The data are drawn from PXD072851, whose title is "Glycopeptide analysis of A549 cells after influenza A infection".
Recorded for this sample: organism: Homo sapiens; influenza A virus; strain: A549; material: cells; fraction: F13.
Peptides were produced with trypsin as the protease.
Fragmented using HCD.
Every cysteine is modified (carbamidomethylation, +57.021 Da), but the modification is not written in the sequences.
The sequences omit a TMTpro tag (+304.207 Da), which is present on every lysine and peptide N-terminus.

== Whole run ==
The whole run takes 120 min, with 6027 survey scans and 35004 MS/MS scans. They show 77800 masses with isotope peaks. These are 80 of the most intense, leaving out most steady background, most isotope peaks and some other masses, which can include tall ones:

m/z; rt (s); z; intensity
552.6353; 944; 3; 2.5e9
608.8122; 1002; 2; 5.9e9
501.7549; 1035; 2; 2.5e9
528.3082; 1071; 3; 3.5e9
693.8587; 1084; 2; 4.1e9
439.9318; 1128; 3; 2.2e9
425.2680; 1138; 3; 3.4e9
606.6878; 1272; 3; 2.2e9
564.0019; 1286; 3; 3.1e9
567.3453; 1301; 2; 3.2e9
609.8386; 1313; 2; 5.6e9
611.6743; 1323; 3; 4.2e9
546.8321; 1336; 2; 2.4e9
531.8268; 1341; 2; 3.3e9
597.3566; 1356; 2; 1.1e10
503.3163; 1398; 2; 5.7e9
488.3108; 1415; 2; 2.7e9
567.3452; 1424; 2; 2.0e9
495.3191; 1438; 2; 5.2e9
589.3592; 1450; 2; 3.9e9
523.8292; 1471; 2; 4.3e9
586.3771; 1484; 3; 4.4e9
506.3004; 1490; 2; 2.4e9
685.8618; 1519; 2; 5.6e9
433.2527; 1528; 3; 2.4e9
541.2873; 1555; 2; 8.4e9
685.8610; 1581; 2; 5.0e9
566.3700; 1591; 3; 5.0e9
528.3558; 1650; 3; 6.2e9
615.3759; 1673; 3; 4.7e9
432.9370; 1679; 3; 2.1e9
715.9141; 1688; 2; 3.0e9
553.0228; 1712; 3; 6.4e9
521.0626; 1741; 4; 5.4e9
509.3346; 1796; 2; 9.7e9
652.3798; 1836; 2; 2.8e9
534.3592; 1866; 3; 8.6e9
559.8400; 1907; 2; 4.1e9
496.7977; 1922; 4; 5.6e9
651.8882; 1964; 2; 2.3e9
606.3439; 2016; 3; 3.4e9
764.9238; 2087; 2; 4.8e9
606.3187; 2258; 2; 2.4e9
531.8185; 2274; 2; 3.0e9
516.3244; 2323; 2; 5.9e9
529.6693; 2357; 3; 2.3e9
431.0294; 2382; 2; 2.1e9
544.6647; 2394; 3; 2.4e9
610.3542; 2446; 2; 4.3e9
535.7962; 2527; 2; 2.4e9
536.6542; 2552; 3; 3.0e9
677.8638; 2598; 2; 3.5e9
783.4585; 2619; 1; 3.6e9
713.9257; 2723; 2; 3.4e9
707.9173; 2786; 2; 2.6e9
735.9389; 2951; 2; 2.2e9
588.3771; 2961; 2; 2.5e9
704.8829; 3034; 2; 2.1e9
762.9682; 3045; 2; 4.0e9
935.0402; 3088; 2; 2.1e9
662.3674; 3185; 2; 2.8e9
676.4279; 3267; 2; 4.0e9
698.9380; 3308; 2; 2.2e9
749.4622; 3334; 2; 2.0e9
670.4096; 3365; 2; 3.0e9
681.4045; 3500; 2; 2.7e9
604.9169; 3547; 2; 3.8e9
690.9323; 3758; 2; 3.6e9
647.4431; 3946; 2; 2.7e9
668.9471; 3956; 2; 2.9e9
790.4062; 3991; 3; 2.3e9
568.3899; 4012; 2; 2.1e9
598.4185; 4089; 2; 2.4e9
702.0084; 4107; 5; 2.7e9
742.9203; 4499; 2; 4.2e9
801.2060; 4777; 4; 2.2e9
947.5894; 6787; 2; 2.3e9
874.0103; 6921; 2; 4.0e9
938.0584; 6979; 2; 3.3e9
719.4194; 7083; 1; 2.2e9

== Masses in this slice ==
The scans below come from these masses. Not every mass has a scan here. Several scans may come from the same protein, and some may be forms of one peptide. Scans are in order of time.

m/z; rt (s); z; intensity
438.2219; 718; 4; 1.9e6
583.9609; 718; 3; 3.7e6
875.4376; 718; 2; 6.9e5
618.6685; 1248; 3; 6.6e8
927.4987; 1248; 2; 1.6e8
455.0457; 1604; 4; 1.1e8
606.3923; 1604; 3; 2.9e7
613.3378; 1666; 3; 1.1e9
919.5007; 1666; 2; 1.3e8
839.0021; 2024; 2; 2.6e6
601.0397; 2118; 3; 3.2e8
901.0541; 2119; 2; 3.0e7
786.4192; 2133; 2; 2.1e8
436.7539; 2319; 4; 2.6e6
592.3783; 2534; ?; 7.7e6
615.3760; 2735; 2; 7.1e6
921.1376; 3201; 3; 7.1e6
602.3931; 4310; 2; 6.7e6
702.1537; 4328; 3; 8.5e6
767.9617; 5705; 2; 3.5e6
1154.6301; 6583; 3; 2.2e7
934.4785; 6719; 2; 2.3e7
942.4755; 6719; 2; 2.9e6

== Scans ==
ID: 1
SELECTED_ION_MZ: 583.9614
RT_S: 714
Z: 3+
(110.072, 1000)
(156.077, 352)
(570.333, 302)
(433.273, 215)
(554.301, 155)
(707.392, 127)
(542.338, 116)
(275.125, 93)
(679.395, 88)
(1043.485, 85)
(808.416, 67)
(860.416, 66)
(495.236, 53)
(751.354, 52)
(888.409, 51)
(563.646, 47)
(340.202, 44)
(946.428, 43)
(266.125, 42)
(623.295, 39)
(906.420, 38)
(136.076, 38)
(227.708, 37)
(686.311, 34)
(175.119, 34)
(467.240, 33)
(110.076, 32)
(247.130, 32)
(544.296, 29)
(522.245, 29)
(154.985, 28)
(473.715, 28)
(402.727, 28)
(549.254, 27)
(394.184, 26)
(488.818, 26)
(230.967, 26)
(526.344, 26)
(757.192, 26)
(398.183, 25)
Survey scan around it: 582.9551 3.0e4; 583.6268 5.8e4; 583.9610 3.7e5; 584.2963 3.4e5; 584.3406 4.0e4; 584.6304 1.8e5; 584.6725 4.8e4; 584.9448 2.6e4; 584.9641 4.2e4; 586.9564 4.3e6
ID: QHHPPYHQQHH
Est. probability: 99%
Protein: Splicing factor, proline- and glutamine-rich (SFPQ, P23246)
Peak labels:
ion	m/z
imm H	110.072
y1	156.077
b2	570.333
b1	433.273
b3	707.392
a2	542.338
y2-H2O	275.125
a3	679.395
y8	1043.485
internal HPPY	495.236
internal PPYHQQ	751.354
y7	946.428
internal HQ	266.125
internal PPYHQ	623.295
imm Y	136.076
y5	686.311
y8++	522.245
y7++	473.715
b4++	402.727
y4	549.254
y9+++	394.184
internal PYH	398.183

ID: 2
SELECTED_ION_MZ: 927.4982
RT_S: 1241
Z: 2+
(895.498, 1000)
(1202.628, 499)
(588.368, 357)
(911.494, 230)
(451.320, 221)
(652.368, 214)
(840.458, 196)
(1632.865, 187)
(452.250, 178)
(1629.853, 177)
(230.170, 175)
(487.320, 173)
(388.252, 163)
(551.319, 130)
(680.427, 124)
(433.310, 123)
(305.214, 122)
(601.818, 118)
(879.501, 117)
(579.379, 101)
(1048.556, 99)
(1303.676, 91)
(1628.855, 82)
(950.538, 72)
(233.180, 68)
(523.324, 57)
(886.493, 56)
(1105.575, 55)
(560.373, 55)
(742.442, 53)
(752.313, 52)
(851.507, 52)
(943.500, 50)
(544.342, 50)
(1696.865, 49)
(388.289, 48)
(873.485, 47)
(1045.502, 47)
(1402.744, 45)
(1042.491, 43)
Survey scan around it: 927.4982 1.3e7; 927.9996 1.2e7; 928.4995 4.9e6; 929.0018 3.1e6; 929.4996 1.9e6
ID: M[Oxidation]VTPGHACTQK
Est. probability: 99%
Protein: Fructose-bisphosphate aldolase A (ALDOA, P04075)
Peak labels:
ion	m/z
p-CH4SO++	895.498
y8	1202.628
b3-CH4SO	588.368
y5	911.494
y1	451.320
b3	652.368
y4	840.458
b1	452.250
b2-CH4SO	487.320
b2	551.319
y3	680.427
y1-H2O	433.310
tag ion	305.214
y8++	601.818
b6-CH4SO	879.501
y2	579.379
y6	1048.556
y9	1303.676
b7-CH4SO	950.538
a2	523.324
y7	1105.575
b5-CH4SO	742.442
b6	943.500
y10	1402.744

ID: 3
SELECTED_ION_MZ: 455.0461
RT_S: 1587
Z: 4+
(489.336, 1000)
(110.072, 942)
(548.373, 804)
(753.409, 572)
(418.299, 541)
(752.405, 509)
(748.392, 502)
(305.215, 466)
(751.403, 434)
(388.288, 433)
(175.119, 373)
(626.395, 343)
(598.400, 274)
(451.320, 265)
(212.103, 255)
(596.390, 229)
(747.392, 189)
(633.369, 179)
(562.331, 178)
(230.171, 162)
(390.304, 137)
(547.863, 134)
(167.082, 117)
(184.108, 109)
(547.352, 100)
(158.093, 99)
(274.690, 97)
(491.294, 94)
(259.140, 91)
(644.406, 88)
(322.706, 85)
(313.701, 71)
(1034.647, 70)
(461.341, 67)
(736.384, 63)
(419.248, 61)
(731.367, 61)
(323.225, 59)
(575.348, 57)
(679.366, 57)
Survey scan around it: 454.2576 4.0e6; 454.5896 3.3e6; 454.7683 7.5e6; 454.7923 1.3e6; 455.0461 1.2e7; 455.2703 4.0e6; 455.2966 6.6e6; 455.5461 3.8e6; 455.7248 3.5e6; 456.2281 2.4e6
ID: LAHPNKPK
Est. probability: 99%
Protein: Jupiter microtubule associated homolog 2 (JPT2, Q9H910)
Peak labels:
ion	m/z
b2	489.336
imm H	110.072
y2	548.373
b1	418.299
tag ion	305.215
b3	626.395
a3	598.400
y1	451.320
internal PN	212.103
y5++	596.390
a1	390.304
y4++	547.863
internal PN-CO	184.108
internal NK	547.352
y2++	274.690
internal PNK	644.406
b3++	313.701
a2	461.341
b5++	419.248

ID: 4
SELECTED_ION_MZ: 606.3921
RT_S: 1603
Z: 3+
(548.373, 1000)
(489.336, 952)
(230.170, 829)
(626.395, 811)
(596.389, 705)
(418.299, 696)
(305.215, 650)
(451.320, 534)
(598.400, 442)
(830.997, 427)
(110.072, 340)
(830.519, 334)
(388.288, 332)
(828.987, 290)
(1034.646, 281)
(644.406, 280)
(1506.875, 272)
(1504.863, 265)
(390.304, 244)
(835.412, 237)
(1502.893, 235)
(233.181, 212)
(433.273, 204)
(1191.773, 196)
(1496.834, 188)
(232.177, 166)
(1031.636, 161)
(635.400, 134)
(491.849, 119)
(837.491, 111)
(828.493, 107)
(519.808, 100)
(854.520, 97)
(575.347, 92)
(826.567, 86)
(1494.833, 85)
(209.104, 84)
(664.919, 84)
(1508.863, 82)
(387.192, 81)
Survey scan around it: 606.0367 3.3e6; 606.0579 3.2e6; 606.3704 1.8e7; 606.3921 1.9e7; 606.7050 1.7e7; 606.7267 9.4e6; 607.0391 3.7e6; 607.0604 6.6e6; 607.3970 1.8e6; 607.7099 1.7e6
Same neutral mass as scan 3, in a different charge state and at about the same time. Recurring here: scan 3's b1, b2, b3, y1, y2 and y5++.
ID: LAHPNKPK
Est. probability: 99%
Protein: Jupiter microtubule associated homolog 2 (JPT2, Q9H910)
Peak labels:
ion	m/z
y2	548.373
b2	489.336
b3	626.395
y5++	596.389
b1	418.299
tag ion	305.215
y1	451.320
a3	598.400
imm H	110.072
internal PNK	644.406
a1	390.304
y5	1191.773
b6++	635.400
b5	837.491
internal AH	209.104
y6++	664.919

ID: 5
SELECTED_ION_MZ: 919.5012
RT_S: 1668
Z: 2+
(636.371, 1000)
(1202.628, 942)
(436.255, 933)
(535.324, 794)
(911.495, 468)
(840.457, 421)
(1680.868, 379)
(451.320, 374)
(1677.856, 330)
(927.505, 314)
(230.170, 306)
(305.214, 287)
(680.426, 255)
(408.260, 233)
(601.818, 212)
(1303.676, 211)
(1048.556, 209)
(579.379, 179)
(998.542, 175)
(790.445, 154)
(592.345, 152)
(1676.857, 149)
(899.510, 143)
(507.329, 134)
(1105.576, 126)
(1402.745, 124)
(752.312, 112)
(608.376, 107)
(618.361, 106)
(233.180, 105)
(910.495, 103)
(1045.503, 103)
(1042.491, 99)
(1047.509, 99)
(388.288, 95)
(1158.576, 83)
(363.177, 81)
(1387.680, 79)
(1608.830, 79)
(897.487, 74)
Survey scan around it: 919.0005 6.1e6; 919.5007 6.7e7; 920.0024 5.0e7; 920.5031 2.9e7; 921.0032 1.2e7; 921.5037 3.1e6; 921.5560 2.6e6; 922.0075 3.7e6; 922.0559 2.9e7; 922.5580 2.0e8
Against scan 2, this peptide measures about 15.99 Da lighter. The peaks in common include that scan's y4, y5, y6, y7, y8, y8++, y9 and y10. Shifted by that mass: scan 2's b1 to 436.255, b2 to 535.324, b3 to 636.371, b6 to 927.505.
ID: MVTPGHACTQK
Est. probability: 99%
Protein: Fructose-bisphosphate aldolase A (ALDOA, P04075)
Peak labels:
ion	m/z
b3	636.371
y8	1202.628
b1	436.255
b2	535.324
y5	911.495
y4	840.457
y1	451.320
b6	927.505
tag ion	305.214
y3	680.426
a1	408.260
y8++	601.818
y9	1303.676
y6	1048.556
y2	579.379
b7	998.542
b5	790.445
a6	899.510
a2	507.329
y7	1105.576
y10	1402.745
a3	608.376
b3-H2O	618.361
p-H2O++	910.495
b8	1158.576
internal PGHA	363.177
b10	1387.680

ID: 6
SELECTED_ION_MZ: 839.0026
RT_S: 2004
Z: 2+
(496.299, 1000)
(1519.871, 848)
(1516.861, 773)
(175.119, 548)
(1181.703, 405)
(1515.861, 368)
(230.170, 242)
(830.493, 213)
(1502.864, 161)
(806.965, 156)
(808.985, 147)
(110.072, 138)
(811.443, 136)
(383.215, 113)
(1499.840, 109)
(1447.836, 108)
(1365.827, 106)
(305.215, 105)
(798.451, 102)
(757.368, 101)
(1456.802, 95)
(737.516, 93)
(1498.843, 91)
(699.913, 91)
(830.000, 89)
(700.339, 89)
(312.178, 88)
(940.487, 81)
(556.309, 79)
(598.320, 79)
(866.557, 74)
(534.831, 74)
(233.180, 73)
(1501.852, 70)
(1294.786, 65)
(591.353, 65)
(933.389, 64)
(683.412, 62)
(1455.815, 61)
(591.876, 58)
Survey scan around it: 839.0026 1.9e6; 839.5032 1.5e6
ID: KELSDIAHR
Est. probability: 99%
Protein: Fructose-bisphosphate aldolase A (ALDOA, P04075)
Peak labels:
ion	m/z
y4	496.299
y1	175.119
b5	1181.703
p-NH3++	830.493
imm H	110.072
y7	811.443
y3	383.215
b7	1365.827
tag ion	305.215
b1	737.516
p-H2O++	830.000
y2	312.178
y8	940.487
b2	866.557
b6	1294.786
b5++	591.353
b7++	683.412

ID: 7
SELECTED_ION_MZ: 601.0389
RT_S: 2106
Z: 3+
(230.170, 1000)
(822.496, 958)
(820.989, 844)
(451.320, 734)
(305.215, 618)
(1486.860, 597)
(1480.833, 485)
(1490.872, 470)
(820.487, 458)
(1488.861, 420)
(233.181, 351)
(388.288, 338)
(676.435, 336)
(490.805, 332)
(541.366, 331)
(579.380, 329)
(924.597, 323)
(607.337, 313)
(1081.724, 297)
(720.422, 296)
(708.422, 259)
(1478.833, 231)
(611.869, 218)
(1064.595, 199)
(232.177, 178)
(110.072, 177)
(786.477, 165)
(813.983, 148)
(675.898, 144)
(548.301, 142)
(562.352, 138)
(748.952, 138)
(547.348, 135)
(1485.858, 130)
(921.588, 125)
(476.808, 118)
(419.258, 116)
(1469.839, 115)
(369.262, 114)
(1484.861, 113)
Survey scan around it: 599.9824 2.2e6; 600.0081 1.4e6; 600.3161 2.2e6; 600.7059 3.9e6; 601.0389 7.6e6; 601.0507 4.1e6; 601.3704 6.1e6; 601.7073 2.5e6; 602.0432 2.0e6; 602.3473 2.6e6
ID: KNELEQK
Est. probability: 99%
Protein: 26S proteasome non-ATPase regulatory subunit 14 (PSMD14, O00487)
Peak labels:
ion	m/z
y1	451.320
tag ion	305.215
b3++	490.805
y2	579.380
y3	708.422
b5++	611.869
y6	1064.595
b6++	675.898
y2-NH3	562.352
b4++	547.348
b1++	369.262

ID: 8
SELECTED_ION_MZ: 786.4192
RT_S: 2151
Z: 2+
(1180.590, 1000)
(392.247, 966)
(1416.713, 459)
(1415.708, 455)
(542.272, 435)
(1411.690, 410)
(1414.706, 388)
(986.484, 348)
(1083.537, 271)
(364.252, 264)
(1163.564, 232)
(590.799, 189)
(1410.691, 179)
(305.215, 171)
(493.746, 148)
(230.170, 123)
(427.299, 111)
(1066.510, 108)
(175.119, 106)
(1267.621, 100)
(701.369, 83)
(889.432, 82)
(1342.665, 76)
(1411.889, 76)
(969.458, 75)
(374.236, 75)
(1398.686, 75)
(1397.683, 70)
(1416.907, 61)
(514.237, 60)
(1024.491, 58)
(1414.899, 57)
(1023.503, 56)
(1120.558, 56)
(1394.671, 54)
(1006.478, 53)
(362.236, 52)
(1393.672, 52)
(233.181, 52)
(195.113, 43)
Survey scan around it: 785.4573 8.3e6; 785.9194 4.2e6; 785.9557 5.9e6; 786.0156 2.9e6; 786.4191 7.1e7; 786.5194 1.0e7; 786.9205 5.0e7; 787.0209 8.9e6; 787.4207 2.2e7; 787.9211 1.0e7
ID: SPPPGMGLNQNR
Est. probability: 99%
Protein: Splicing factor, proline- and glutamine-rich (SFPQ, P23246)
Peak labels:
ion	m/z
y11	1180.590
b1	392.247
y10++	542.272
y9	986.484
y10	1083.537
a1	364.252
y11-NH3	1163.564
y11++	590.799
tag ion	305.215
y9++	493.746
y10-NH3	1066.510
y1	175.119
y6	701.369
y8	889.432
y9-NH3	969.458
y4-NH3	514.237
internal PP	195.113

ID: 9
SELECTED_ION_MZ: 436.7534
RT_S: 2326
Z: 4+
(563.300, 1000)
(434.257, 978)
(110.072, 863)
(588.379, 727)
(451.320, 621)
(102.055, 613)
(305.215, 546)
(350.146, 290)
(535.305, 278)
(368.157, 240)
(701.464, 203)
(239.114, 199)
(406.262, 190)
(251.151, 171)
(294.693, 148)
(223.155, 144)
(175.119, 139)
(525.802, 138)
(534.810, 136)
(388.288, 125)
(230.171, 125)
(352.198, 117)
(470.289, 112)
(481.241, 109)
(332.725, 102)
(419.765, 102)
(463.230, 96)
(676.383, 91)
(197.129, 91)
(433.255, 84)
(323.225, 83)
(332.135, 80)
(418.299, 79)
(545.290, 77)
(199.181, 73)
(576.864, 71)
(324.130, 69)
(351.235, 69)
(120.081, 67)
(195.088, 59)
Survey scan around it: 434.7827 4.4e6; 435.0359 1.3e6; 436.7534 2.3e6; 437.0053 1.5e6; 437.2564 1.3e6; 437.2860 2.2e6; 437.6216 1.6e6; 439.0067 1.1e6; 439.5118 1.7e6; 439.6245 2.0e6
ID: EEIETHLHK
Est. probability: 99%
Protein: Chondroitin sulfate N-acetylgalactosaminyltransferase 2 (CSGALNACT2, Q8N6G5)
Peak labels:
ion	m/z
b2	563.300
b1	434.257
imm H	110.072
y2	588.379
y1	451.320
imm E	102.055
tag ion	305.215
internal ETH-H2O	350.146
a2	535.305
internal ETH	368.157
y3	701.464
internal TH	239.114
a1	406.262
internal HL	251.151
y2++	294.693
internal HL-CO	223.155
y6-H2O++	525.802
y6++	534.810
internal THL	352.198
y5++	470.289
internal IETH	481.241
y4++	419.765
b3	676.383
b2-H2O	545.290
y3++	351.235

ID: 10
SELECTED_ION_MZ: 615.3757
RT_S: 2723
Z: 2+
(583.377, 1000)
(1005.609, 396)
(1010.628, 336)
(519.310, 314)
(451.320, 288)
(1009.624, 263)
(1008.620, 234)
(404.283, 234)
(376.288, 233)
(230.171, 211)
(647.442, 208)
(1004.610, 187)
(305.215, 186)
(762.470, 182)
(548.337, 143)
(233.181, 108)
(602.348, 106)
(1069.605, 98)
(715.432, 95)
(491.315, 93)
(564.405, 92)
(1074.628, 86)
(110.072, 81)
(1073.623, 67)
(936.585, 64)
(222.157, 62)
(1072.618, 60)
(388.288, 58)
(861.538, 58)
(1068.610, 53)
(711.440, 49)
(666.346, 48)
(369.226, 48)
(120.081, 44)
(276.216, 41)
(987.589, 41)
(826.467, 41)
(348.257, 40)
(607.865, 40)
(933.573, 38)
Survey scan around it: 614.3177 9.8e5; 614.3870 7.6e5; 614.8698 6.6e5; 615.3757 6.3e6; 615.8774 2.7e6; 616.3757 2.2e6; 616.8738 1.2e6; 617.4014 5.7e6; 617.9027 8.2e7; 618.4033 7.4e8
ID: not identified

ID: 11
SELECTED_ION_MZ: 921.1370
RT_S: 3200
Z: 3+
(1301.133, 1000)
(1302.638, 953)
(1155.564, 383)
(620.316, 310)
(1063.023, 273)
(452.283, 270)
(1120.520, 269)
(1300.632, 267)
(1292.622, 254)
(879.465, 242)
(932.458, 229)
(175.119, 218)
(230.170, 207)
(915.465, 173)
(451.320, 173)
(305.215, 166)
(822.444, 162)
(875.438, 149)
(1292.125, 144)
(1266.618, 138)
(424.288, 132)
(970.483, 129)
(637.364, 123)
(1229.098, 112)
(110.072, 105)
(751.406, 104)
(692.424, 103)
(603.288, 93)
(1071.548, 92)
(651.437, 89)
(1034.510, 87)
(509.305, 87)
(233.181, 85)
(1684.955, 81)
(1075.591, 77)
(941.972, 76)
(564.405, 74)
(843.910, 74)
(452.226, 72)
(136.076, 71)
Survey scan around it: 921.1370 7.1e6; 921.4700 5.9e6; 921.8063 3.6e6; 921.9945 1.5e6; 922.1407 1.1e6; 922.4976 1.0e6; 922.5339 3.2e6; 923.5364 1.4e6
ID: FGQGGAGPVGGQGPR[Methyl]GMGPGTPAGYGR
Est. probability: 80%
Other possibilities: other (20%)
Protein: Splicing factor, proline- and glutamine-rich (SFPQ, P23246), if the peptide is right
Peak labels:
ion	m/z
y26++	1155.564
y6	620.316
y24++	1063.023
b1	452.283
y12	1120.520
b7	879.465
y10	932.458
y1	175.119
tag ion	305.215
b6	822.444
y9	875.438
a1	424.288
y21++	970.483
b3	637.364
b5	751.406
y6-NH3	603.288
b21++	1071.548
y23++	1034.510
b2	509.305
b9	1075.591
y20++	941.972
y18++	843.910
y4	452.226
imm Y	136.076

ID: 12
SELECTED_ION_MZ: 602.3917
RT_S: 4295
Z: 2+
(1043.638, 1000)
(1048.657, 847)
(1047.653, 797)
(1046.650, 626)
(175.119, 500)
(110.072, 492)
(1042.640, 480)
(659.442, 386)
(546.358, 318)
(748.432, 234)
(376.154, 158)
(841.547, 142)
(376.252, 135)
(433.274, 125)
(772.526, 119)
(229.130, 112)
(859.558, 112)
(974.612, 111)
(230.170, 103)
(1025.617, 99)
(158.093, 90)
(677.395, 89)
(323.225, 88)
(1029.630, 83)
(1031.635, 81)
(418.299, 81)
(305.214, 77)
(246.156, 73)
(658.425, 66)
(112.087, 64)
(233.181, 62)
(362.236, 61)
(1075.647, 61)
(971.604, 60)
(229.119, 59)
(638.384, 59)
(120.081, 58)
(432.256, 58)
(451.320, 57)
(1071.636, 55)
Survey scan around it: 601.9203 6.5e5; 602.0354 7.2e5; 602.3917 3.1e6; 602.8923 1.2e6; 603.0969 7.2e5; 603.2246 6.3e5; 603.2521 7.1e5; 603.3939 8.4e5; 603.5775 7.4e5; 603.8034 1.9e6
ID: GAILLSVAR
Est. probability: 99%
Protein: General transcription and DNA repair factor IIH helicase subunit XPD (ERCC2, P18074)
Peak labels:
ion	m/z
y1	175.119
b4	659.442
b3	546.358
b6-H2O	841.547
b2	433.274
b5	772.526
y2-NH3	229.130
b6	859.558
y1-NH3	158.093
tag ion	305.214
y2	246.156
y6	658.425
imm R-NH3	112.087
b1	362.236
y4	432.256

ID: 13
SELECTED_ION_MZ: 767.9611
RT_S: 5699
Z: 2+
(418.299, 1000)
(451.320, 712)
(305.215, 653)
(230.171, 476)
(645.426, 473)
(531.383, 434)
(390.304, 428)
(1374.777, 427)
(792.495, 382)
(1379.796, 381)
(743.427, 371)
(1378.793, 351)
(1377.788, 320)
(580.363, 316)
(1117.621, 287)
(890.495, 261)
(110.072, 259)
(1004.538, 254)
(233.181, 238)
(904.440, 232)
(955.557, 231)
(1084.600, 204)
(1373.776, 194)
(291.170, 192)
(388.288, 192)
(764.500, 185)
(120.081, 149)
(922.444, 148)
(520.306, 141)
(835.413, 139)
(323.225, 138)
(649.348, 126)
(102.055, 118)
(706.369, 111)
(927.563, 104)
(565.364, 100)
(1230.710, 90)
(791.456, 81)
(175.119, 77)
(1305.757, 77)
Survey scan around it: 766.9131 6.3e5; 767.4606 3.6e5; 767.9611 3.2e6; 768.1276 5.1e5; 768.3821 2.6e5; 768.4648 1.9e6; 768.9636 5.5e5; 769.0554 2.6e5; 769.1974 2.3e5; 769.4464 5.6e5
ID: LLNFYEK
Est. probability: 99%
Protein: General transcription and DNA repair factor IIH helicase subunit XPD (ERCC2, P18074)
Peak labels:
ion	m/z
b1	418.299
y1	451.320
tag ion	305.215
b3	645.426
b2	531.383
a1	390.304
b4	792.495
y3	743.427
y2	580.363
y6	1117.621
y4	890.495
y5	1004.538
b5	955.557
b6	1084.600
a4	764.500
imm F	120.081
imm E	102.055
a5	927.563

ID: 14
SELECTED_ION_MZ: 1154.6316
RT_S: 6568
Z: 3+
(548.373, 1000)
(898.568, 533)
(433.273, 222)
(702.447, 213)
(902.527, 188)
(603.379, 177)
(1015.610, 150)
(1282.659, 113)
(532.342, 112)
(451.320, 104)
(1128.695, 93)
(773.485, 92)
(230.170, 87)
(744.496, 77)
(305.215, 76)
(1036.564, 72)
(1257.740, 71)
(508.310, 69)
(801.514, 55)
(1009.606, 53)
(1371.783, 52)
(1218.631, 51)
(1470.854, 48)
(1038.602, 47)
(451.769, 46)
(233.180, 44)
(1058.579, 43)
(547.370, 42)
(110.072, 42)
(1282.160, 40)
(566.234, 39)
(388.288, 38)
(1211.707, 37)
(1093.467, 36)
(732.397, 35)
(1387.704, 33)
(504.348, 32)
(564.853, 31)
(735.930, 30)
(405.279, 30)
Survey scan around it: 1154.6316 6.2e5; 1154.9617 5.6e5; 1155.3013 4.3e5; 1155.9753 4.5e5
ID: QVAVAELLENVGQVNEHDGGAQPGPVPK isolated at M+1
Est. probability: 90%
Protein: Wolframin (WFS1, O76024)
Peak labels:
ion	m/z
y2	548.373
y6	898.568
b1	433.273
b4	702.447
b6	902.527
b3	603.379
b7	1015.610
b22++ isotope	1282.659
b2	532.342
y1	451.320
b8	1128.695
b5	773.485
y4	744.496
tag ion	305.215
b9	1257.740
y5	801.514
y7-NH3	1009.606
b10	1371.783
b11	1470.854
imm H	110.072
b22++	1282.160
y10	1211.707
y12++	732.397
a2	504.348
a1	405.279

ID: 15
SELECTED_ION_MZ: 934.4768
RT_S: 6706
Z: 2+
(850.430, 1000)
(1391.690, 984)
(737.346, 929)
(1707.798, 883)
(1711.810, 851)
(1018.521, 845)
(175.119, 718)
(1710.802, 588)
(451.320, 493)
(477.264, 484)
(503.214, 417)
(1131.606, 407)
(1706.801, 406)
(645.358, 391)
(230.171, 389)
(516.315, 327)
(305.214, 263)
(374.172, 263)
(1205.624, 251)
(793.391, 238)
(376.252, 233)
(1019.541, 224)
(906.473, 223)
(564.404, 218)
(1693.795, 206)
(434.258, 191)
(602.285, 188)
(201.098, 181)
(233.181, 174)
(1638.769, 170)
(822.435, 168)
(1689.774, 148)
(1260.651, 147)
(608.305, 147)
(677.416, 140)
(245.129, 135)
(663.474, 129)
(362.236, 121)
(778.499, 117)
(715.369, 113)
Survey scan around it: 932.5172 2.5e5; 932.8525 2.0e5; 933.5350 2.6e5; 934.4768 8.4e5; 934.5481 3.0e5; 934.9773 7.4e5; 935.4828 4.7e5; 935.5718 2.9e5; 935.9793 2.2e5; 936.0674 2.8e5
ID: GDMEIPFEEVLER
Est. probability: 99%
Protein: Wolframin (WFS1, O76024)
Peak labels:
ion	m/z
b5	850.430
y11	1391.690
b4	737.346
y8	1018.521
y1	175.119
b2	477.264
internal PFEE	503.214
y9	1131.606
y5	645.358
y4	516.315
tag ion	305.214
internal PFE	374.172
internal PFEEV	602.285
a5	822.435
y10	1260.651
b3	608.305
internal PF	245.129
b1	362.236
internal PFEEVL	715.369

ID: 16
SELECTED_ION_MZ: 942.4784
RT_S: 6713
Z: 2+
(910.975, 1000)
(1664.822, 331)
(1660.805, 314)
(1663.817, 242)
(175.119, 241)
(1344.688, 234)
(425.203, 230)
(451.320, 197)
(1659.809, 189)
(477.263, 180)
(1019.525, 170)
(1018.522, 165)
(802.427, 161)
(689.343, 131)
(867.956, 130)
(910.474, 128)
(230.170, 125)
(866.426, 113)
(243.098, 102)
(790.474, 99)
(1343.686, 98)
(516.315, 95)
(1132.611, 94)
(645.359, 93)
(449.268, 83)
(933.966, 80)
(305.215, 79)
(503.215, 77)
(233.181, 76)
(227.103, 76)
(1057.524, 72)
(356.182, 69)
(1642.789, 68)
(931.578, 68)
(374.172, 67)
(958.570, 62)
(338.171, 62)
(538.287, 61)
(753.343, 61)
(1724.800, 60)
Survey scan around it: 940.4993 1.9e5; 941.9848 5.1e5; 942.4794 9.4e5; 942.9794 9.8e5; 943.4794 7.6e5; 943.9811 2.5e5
Compared with scan 15, the neutral mass is about 16.00 Da heavier. The peaks in common include that scan's b2, y1, y4, y5 and y8. Moved by the same mass: that scan's b4 to 753.343, b5 to 866.426.
ID: GDM[Oxidation]EIPFEEVLER
Est. probability: 99%
Protein: Wolframin (WFS1, O76024)
Peak labels:
ion	m/z
y1	175.119
b2	477.263
y8 isotope	1019.525
y8	1018.522
b5-CH4SO	802.427
b4-CH4SO	689.343
p-CH4SO++	910.474
b5	866.426
y11-CH4SO	1343.686
y4	516.315
y5	645.359
a2	449.268
p-NH3++	933.966
tag ion	305.215
b4	753.343

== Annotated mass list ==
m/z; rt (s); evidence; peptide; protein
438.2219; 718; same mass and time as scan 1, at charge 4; QHHPPYHQQHH; SFPQ
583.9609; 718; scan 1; QHHPPYHQQHH; SFPQ
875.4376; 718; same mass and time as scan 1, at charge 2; QHHPPYHQQHH; SFPQ
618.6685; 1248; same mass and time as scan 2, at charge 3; M[Oxidation]VTPGHACTQK; ALDOA
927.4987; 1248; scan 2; M[Oxidation]VTPGHACTQK; ALDOA
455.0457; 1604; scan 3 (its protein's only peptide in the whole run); LAHPNKPK; JPT2 (rests on one peptide)
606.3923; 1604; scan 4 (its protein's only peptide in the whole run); LAHPNKPK; JPT2 (rests on one peptide)
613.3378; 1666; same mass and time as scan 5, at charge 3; MVTPGHACTQK; ALDOA
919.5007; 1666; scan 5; MVTPGHACTQK; ALDOA
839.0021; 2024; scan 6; KELSDIAHR; ALDOA
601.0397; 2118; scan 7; KNELEQK; PSMD14
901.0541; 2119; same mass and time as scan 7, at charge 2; KNELEQK; PSMD14
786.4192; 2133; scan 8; SPPPGMGLNQNR; SFPQ
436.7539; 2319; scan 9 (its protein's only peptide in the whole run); EEIETHLHK; CSGALNACT2 (rests on one peptide)
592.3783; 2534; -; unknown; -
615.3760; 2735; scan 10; unknown; -
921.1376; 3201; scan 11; FGQGGAGPVGGQGPR[Methyl]GMGPGTPAGYGR (uncertain); SFPQ, if the peptide is right
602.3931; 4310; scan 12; GAILLSVAR; ERCC2
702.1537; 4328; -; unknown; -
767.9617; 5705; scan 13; LLNFYEK; ERCC2
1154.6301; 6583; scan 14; QVAVAELLENVGQVNEHDGGAQPGPVPK isolated at M+1; WFS1
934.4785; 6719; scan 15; GDMEIPFEEVLER; WFS1
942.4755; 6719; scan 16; GDM[Oxidation]EIPFEEVLER; WFS1

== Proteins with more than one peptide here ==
- Scans 1 and 8: 2 peptides of Splicing factor, proline- and glutamine-rich (SFPQ, P23246). These scans cover residues 33-44 and 246-256 of its 707 residues. Scan 11 may belong here too.
- Scans 2, 5 and 6: 2 peptides of Fructose-bisphosphate aldolase A (ALDOA, P04075). These scans cover residues 14-22 and 233-243 of its 364 residues.
- Scans 12 and 13: 2 peptides of General transcription and DNA repair factor IIH helicase subunit XPD (ERCC2, P18074). These scans cover residues 90-96 and 593-601 of its 760 residues.
- Scans 14, 15 and 16: 2 peptides of Wolframin (WFS1, O76024). These scans cover residues 82-94 and 194-221 of its 890 residues.